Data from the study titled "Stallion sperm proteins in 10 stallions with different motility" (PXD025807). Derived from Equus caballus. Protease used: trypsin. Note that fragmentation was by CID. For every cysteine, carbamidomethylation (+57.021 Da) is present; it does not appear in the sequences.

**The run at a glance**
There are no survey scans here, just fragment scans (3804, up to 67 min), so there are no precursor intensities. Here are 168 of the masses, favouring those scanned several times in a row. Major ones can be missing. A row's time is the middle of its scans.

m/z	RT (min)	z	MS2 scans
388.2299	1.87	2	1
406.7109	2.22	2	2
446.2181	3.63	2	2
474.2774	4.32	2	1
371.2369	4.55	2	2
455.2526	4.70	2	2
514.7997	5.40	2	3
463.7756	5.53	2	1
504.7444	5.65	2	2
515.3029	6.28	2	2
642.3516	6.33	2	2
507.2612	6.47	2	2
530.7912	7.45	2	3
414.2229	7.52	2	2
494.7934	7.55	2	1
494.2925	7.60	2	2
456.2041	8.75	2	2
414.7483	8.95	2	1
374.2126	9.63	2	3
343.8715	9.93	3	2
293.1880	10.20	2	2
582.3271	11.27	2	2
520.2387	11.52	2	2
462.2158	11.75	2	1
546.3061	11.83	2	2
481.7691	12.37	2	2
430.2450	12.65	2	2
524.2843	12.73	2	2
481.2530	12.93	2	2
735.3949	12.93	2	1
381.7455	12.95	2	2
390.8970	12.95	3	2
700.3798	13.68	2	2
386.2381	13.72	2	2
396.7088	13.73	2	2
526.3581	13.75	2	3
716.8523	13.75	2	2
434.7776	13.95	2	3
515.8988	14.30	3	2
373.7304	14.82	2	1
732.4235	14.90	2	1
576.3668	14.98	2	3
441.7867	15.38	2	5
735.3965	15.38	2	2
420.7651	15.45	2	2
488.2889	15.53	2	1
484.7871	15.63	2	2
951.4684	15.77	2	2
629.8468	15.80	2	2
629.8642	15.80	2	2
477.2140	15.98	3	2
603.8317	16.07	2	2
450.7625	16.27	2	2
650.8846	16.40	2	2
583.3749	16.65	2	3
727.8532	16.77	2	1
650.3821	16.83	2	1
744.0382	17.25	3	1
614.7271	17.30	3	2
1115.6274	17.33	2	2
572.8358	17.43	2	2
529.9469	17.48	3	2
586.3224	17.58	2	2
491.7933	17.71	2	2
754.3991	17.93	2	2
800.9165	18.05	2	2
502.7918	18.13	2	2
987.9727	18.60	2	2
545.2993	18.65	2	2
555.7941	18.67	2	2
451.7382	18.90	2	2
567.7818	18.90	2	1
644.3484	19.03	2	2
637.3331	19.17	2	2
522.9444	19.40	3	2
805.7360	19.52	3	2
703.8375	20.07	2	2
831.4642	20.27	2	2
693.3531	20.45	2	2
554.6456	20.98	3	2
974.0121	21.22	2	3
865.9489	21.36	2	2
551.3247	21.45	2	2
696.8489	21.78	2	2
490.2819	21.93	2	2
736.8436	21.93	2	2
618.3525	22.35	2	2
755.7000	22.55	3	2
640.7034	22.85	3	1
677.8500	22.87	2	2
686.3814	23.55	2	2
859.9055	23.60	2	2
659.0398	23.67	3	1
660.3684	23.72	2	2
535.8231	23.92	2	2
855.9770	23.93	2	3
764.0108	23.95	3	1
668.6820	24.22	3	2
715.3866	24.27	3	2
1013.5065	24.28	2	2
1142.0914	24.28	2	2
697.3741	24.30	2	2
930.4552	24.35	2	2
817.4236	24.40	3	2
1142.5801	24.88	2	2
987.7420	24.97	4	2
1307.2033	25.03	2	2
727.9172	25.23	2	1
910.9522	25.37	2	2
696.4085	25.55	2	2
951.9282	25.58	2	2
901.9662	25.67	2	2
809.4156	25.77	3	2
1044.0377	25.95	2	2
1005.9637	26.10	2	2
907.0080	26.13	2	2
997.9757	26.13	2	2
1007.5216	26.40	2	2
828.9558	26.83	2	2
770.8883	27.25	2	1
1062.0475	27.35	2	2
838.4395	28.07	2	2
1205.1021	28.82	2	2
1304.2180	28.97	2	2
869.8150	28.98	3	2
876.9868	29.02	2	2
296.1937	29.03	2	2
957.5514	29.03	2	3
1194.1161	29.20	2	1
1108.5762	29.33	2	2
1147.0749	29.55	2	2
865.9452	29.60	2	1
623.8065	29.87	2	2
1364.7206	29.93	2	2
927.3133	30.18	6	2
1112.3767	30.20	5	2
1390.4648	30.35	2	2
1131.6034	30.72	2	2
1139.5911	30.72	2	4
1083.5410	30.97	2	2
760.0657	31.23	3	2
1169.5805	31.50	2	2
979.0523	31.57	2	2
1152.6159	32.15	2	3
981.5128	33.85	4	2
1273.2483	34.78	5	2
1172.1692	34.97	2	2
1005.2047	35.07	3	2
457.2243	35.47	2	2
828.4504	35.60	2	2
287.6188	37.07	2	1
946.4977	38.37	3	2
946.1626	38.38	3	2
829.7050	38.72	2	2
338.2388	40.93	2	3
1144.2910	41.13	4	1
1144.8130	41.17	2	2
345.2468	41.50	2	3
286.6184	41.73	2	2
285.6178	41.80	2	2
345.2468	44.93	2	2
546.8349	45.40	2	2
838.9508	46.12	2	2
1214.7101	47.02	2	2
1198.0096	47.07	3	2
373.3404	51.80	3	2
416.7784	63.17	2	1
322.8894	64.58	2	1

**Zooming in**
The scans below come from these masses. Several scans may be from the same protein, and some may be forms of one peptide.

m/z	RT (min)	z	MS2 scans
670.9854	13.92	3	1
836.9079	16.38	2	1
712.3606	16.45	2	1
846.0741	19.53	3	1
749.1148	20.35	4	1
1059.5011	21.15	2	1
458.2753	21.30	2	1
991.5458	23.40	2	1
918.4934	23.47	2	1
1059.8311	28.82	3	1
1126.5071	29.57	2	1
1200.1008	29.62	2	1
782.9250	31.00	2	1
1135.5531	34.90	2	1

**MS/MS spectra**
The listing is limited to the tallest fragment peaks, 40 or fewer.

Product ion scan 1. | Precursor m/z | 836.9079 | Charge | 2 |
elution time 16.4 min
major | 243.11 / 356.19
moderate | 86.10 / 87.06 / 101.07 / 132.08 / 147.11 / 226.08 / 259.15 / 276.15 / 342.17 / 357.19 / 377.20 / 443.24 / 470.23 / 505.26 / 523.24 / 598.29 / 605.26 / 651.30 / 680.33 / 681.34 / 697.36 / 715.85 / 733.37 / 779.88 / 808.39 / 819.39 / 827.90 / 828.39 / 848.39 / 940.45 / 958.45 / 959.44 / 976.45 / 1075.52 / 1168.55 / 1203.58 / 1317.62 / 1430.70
Proposed peptides:
- NQLNQVQDDLGATEK [0.99]
Peak identities: 86.10 immonium L/I | 87.06 a1 | 101.07 immonium Q | 147.11 y1 | 226.08 b2-NH3 | 243.11 b2 | 276.15 y2 | 342.17 internal-NQV | 356.19 b3 | 377.20 y3 | 470.23 b4 | 505.26 y5 | 598.29 b5 | 680.33 b6-NH3 | 697.36 b6 | 715.85 y13++ | 733.37 y7 | 779.88 y14++ | 808.39 b7-NH3 | 827.90 parent-H2O++ | 828.39 parent-NH3++ | 848.39 y8 | 940.45 b8 | 958.45 y9-H2O | 959.44 y9-NH3 | 976.45 y9 | 1075.52 y10 | 1168.55 b10 | 1203.58 y11 | 1317.62 y12 | 1430.70 y13

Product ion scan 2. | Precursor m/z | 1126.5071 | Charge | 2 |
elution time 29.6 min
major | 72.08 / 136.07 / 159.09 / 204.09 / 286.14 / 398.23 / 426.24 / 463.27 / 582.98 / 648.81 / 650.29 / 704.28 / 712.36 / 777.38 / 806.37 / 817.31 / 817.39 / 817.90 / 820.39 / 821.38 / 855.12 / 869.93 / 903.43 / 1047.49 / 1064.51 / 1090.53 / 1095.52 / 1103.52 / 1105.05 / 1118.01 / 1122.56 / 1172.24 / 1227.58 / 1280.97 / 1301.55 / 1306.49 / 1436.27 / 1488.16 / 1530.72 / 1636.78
Proposed peptides:
- LDYAGSDMTAYLMGLMNNSGK [0.90]
Peak identities: 136.07 immonium Y | 650.29 y6 | 704.28 b7-H2O | 820.39 y8 | 1047.49 y10-NH3 | 1064.51 y10 | 1118.01 parent-NH3++ | 1227.58 y11 | 1301.55 b12 | 1530.72 y14

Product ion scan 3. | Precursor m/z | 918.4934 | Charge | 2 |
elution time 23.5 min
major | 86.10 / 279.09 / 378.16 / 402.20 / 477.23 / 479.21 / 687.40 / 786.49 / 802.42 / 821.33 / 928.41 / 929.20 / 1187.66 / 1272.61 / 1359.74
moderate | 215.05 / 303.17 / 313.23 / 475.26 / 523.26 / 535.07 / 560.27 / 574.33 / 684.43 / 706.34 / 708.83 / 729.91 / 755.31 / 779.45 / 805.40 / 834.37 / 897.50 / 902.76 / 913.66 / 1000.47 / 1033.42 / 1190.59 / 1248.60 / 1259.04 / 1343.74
Proposed peptides:
- DYVVTANSSLVIVTAGAR [0.99]
Peak identities: 86.10 immonium L/I | 279.09 b2 | 303.17 y3 | 378.16 b3 | 402.20 internal-NSSL | 475.26 y5 | 477.23 b4 | 560.27 b5-H2O | 574.33 y6 | 687.40 y7 | 729.91 y15++ | 779.45 y16++ | 786.49 y8 | 1187.66 y12 | 1359.74 y14

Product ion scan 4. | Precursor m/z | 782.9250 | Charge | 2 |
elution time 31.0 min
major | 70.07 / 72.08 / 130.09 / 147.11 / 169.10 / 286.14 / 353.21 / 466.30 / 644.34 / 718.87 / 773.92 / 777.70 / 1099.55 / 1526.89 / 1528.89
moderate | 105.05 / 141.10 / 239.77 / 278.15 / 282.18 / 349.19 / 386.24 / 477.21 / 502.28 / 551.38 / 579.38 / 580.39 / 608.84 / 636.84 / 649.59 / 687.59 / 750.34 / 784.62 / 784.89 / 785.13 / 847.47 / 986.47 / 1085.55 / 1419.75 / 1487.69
Proposed peptides: no confident match

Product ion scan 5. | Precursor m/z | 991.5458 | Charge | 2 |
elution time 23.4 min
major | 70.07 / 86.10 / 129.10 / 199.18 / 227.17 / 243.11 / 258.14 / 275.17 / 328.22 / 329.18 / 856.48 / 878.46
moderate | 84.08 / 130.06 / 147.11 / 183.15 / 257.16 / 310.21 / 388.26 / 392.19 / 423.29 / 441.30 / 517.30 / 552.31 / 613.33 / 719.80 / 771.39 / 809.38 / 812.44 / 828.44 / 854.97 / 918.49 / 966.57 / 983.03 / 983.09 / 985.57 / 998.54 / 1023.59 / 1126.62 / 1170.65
Proposed peptides:
- LITINQEWKPIEELQK [0.99]
Peak identities: 70.07 immonium P | 84.08 immonium K-NH3 | 86.10 immonium L/I | 129.10 y1-H2O | 147.11 y1 | 199.18 a2 | 227.17 b2 | 243.11 internal-NQ | 257.16 y2-H2O | 258.14 y2-NH3 | 275.17 y2 | 310.21 b3-H2O | 328.22 b3 | 329.18 internal-TIN | 388.26 y3 | 423.29 b4-H2O | 441.30 b4 | 517.30 y4 | 771.39 y12++ | 812.44 b7 | 856.48 y7 | 878.46 y14++ | 918.49 b15++ | 966.57 y8-H2O | 983.03 parent-NH3++ | 998.54 b8 | 1126.62 b9 | 1170.65 y9

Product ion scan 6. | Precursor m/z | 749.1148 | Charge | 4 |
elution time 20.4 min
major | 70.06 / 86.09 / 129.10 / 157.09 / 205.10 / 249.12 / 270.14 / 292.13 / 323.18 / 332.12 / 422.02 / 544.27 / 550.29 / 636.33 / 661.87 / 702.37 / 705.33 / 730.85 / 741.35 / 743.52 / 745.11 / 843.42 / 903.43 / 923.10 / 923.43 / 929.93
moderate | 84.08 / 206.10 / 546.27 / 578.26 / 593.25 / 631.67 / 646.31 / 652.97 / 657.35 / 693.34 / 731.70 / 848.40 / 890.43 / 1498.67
Proposed peptides:
- KVPATEHMIQYTLPDGQEIHLCQER [0.60]
Peak identities: 70.06 immonium P | 84.08 immonium K-NH3 | 86.09 immonium L/I | 705.33 y5 | 741.35 y12++ | 848.40 y14++ | 890.43 y22+++ | 929.93 y15++

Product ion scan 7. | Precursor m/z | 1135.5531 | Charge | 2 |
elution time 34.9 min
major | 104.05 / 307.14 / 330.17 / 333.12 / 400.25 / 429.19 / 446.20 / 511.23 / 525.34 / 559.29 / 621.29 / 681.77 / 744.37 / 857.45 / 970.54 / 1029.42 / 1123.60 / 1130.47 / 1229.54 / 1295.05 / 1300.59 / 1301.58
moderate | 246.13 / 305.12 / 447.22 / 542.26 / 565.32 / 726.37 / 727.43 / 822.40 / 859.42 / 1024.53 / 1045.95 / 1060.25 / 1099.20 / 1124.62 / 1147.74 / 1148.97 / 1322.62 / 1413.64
Proposed peptides:
- NSMLIANLLAVTGGCLMGFCK [0.99]
Peak identities: 104.05 immonium M | 305.12 a3 | 307.14 y2 | 333.12 b3 | 446.20 b4 | 511.23 y4 | 542.26 b5-NH3 | 559.29 b5 | 744.37 b7 | 857.45 b8 | 970.54 b9 | 1024.53 b10-NH3 | 1029.42 y9 | 1123.60 b11-NH3 | 1130.47 y10 | 1229.54 y11 | 1300.59 y12 | 1413.64 y13

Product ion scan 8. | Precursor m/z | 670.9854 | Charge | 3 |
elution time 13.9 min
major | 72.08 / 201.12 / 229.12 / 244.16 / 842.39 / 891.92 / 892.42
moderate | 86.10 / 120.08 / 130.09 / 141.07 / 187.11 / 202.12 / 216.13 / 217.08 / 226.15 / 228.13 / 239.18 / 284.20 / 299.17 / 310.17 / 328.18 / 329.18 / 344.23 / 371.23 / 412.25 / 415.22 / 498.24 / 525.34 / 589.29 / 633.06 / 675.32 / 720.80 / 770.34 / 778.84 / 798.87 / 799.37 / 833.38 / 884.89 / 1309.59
Proposed peptides:
- DIVSTDAEFDESSKKDPK [0.60]
Peak identities: 72.08 immonium V | 86.10 immonium L/I | 120.08 immonium F | 130.09 y1-NH3 | 187.11 internal-VS | 201.12 a2 | 216.13 internal-SK | 226.15 y2-H2O | 229.12 b2 | 244.16 y2 | 310.17 b3-H2O | 328.18 b3 | 344.23 internal-SKK | 415.22 b4 | 798.87 y14++ | 799.37 y14++ isotope | 833.38 y15-H2O++ | 842.39 y15++ | 891.92 y16++ | 892.42 y16++ isotope

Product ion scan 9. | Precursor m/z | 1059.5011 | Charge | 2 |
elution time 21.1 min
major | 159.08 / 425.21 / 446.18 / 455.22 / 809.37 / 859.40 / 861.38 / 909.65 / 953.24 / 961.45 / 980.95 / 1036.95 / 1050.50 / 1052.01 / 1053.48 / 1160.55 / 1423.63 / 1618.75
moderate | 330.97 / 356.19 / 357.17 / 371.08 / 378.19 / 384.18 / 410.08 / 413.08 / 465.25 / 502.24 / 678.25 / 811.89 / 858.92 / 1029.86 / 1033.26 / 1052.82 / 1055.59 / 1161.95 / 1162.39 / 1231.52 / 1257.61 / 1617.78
Proposed peptides:
- SAGSVVGHYTQAVWYSSYR [0.90]
Peak identities: 159.08 b2 | 384.18 b5-H2O | 425.21 y3 | 809.37 y13++ | 858.92 y14++ | 861.38 y6 | 1050.50 parent-H2O++ | 1257.61 b13 | 1423.63 y11

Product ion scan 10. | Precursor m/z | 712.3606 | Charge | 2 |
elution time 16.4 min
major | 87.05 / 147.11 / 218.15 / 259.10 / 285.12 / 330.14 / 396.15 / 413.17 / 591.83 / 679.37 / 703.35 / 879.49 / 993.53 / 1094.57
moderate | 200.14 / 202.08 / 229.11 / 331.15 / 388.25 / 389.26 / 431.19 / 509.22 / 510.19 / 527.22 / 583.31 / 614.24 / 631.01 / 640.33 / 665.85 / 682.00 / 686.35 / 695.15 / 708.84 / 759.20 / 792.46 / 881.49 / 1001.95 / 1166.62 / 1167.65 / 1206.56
Proposed peptides:
- GSNATNSLYQAVAK [0.99]
Peak identities: 87.05 immonium N | 147.11 y1 | 200.14 y2-H2O | 202.08 internal-SN | 218.15 y2 | 259.10 b3 | 330.14 b4 | 388.25 y4 | 413.17 b5-H2O | 431.19 b5 | 527.22 b6-H2O | 583.31 y11++ | 614.24 b7-H2O | 640.33 y12++ | 679.37 y6 | 703.35 parent-H2O++ | 792.46 y7 | 879.49 y8 | 993.53 y9 | 1094.57 y10 | 1206.56 b12

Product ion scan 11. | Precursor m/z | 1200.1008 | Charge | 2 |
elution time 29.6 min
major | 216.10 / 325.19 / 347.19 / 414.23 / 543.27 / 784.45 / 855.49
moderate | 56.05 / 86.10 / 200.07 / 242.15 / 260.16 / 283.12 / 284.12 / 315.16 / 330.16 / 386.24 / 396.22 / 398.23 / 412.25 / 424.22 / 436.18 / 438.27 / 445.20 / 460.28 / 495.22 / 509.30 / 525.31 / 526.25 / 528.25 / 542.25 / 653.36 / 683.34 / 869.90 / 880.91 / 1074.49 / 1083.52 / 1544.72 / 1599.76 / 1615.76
Proposed peptides:
- SLNVEPDGTGLTCSLAPNIISQL [0.90]
Peak identities: 86.10 immonium L/I | 216.10 internal-SQ | 242.15 y2-H2O | 260.16 y2 | 315.16 b3 | 325.19 internal-PNI | 330.16 y3-NH3 | 347.19 y3 | 396.22 b4-H2O | 414.23 b4 | 438.27 internal-PNII | 460.28 y4 | 526.25 b5-NH3 | 543.27 b5 | 653.36 internal-PNIISQ | 784.45 y7 | 855.49 y8 | 1083.52 b11 | 1544.72 b15 | 1615.76 b16

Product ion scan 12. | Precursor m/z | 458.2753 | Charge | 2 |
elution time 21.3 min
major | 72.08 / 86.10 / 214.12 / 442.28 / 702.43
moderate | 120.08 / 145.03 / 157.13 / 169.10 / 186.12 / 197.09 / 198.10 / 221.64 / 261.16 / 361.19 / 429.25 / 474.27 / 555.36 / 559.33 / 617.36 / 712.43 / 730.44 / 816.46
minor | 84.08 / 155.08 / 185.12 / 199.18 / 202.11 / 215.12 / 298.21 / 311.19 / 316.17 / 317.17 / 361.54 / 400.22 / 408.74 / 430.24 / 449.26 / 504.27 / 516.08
Proposed peptides:
- VNFIPGLR [0.90]
Peak identities: 72.08 immonium V | 86.10 immonium L/I | 120.08 immonium F | 155.08 internal-PG | 186.12 a2 | 197.09 b2-NH3 | 214.12 b2 | 221.64 y4++ | 261.16 internal-FI | 361.19 b3 | 400.22 y7-NH3++ | 408.74 y7++ | 442.28 y4 | 449.26 parent-H2O++ | 474.27 b4 | 555.36 y5 | 702.43 y6 | 816.46 y7

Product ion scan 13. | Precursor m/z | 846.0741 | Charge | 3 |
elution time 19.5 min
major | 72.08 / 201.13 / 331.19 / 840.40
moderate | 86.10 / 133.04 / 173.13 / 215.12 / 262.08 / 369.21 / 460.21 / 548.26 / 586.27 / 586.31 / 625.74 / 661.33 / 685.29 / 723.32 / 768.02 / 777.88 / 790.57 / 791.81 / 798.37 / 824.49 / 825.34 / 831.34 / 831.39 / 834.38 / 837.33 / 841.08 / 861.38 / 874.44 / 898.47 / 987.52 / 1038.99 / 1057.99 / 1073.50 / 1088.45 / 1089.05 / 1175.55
Proposed peptides:
- TVCVEKNETLGGTCLNVGCIPSK [0.60]
Peak identities: 72.08 immonium V | 86.10 immonium L/I | 173.13 a2 | 331.19 y3 | 460.21 b4 | 661.33 y6 | 831.39 b7 | 840.40 parent-NH3+++ | 874.44 y8 | 987.52 y9 | 1038.99 y19++

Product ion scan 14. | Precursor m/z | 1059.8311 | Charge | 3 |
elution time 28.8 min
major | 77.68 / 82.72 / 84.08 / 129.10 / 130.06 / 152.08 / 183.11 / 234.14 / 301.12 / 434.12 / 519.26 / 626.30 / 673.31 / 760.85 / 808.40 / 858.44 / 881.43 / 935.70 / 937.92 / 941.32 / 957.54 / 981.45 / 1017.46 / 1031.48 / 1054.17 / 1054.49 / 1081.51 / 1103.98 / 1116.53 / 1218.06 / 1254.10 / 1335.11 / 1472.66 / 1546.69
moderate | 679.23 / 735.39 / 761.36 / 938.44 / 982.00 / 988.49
Proposed peptides:
- KLHEGGLSNFEGYSLENWVCLAYFESK [0.60]
Peak identities: 84.08 immonium K-NH3 | 129.10 y1-H2O | 234.14 y2 | 626.30 b12-H2O++ | 673.31 y5 | 808.40 b15-NH3++ | 881.43 b16++ | 938.44 b17++ | 1017.46 y8 | 1031.48 b18++ | 1054.17 parent-NH3+++ | 1116.53 y9 | 1472.66 b25++

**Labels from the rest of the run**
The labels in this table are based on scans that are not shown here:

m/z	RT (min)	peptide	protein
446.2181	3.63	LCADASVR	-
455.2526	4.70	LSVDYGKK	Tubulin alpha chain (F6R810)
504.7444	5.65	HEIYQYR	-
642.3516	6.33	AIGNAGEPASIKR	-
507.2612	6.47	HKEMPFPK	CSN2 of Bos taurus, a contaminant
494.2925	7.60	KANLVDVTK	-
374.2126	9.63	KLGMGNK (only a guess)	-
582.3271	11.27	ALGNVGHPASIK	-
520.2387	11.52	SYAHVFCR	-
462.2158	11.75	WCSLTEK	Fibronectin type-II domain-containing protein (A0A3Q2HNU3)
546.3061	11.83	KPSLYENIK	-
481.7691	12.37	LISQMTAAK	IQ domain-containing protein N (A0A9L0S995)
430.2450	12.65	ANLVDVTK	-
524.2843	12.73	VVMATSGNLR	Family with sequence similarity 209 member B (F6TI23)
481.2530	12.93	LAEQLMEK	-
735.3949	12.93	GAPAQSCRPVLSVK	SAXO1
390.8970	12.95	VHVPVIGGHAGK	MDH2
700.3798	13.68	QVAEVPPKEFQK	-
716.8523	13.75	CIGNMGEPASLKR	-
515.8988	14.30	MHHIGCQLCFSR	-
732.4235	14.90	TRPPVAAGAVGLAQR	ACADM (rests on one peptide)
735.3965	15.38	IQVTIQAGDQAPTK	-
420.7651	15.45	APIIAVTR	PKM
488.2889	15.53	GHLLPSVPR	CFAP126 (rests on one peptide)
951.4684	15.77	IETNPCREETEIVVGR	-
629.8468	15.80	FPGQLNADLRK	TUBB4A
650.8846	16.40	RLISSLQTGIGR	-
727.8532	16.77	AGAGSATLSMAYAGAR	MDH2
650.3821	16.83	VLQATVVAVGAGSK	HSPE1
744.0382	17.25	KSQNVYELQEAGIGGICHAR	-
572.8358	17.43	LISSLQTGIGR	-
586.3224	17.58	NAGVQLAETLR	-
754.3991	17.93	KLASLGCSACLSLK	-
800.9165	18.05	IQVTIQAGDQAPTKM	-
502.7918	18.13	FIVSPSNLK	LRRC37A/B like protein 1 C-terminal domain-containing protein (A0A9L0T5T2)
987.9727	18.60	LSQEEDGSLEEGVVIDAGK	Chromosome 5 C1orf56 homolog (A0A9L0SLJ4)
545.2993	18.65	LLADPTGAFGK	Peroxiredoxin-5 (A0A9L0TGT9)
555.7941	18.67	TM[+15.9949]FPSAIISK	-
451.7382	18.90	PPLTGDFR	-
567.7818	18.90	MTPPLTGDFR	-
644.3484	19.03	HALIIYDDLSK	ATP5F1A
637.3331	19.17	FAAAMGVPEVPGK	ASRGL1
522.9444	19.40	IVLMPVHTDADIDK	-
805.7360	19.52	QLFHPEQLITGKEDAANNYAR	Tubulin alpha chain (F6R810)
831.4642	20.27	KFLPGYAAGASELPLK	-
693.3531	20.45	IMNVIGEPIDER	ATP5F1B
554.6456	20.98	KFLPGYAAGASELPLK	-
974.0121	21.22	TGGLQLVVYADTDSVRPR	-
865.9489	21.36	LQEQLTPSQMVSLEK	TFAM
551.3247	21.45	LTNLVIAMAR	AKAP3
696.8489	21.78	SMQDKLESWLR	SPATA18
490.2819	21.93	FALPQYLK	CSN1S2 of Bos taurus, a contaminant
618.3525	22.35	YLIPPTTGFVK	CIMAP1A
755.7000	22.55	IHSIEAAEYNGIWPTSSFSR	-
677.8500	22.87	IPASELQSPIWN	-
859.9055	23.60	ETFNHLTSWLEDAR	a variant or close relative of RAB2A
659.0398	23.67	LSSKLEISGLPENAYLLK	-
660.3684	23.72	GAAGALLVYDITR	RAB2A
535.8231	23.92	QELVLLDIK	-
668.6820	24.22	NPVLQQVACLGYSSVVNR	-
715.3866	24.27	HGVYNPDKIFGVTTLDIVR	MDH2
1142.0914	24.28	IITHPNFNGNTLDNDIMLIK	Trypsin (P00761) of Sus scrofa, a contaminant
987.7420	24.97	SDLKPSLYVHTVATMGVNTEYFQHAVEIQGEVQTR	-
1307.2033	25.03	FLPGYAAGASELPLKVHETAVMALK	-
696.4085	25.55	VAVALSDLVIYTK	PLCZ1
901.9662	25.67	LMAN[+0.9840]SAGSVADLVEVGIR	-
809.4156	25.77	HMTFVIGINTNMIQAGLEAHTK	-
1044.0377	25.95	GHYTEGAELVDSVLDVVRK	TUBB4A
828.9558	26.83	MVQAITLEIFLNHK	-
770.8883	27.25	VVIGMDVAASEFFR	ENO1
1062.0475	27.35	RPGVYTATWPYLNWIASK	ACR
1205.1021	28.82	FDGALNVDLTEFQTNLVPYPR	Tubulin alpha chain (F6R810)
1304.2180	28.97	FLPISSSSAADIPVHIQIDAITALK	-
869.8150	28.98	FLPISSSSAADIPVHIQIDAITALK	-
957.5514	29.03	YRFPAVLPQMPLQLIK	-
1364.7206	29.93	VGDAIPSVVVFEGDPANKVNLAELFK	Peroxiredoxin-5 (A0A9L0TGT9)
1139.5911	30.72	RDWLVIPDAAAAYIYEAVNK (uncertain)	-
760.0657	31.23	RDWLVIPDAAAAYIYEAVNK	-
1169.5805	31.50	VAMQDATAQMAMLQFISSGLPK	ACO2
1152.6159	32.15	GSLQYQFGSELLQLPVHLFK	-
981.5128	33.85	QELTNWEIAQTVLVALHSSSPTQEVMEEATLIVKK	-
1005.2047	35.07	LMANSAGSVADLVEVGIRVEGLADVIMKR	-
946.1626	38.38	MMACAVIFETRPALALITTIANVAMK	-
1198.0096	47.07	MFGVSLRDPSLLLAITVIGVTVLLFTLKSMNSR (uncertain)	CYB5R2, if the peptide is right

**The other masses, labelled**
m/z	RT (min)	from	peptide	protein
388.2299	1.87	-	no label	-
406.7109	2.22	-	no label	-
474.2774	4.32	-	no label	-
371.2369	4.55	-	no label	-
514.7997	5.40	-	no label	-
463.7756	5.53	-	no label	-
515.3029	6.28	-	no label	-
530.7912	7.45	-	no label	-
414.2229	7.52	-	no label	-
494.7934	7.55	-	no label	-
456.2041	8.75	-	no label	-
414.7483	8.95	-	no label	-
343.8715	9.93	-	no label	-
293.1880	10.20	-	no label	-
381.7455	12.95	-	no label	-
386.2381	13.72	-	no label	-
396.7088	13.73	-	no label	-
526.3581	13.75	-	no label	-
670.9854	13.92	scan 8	DIVSTDAEFDESSKKDPK (uncertain)	CYLC1, if the peptide is right
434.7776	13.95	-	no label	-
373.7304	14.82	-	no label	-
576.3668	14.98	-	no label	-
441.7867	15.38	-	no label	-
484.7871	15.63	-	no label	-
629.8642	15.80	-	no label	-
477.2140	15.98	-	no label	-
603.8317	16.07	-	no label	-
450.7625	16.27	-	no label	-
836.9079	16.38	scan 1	NQLNQVQDDLGATEK	SPATA18
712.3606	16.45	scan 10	GSNATNSLYQAVAK	Cytochrome b-c1 complex subunit 2, mitochondrial (K9K4B9)
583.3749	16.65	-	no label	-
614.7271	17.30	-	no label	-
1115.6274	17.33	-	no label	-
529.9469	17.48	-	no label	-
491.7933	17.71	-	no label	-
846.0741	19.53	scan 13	TVCVEKNETLGGTCLNVGCIPSK (uncertain)	DLD, if the peptide is right
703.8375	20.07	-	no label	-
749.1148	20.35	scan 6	KVPATEHMIQYTLPDGQEIHLCQER (uncertain)	ACTL7A, if the peptide is right
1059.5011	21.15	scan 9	SAGSVVGHYTQAVWYSSYR	CRISP2
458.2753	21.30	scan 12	VNFIPGLR	PDHA2
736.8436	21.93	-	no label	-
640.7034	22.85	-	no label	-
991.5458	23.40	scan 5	LITINQEWKPIEELQK	Chromosome 1 C15orf48 homolog (A0A9R1SP88)
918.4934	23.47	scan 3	DYVVTANSSLVIVTAGAR	LDHAL6B
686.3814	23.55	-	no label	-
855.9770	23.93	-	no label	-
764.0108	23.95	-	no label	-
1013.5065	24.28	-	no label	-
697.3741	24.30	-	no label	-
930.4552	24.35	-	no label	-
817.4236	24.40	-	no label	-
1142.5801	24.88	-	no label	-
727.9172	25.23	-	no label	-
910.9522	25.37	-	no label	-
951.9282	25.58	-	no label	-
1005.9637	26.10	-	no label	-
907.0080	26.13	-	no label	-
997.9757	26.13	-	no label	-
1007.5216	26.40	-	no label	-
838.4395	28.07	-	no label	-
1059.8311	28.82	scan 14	KLHEGGLSNFEGYSLENWVCLAYFESK (uncertain)	LYZL4, if the peptide is right
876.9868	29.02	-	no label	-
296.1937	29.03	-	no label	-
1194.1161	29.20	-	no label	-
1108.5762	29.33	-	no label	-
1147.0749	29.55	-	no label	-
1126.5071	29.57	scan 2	LDYAGSDMTAYLMGLMNNSGK	ACTL7A
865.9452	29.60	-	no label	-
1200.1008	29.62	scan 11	SLNVEPDGTGLTCSLAPNIISQL	Peroxiredoxin-5 (A0A9L0TGT9)
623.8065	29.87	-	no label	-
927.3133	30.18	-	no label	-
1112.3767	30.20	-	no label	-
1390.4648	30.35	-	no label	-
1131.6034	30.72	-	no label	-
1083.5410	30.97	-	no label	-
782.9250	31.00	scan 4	no label	-
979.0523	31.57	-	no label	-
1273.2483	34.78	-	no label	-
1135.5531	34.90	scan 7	NSMLIANLLAVTGGCLMGFCK	SLC2A3
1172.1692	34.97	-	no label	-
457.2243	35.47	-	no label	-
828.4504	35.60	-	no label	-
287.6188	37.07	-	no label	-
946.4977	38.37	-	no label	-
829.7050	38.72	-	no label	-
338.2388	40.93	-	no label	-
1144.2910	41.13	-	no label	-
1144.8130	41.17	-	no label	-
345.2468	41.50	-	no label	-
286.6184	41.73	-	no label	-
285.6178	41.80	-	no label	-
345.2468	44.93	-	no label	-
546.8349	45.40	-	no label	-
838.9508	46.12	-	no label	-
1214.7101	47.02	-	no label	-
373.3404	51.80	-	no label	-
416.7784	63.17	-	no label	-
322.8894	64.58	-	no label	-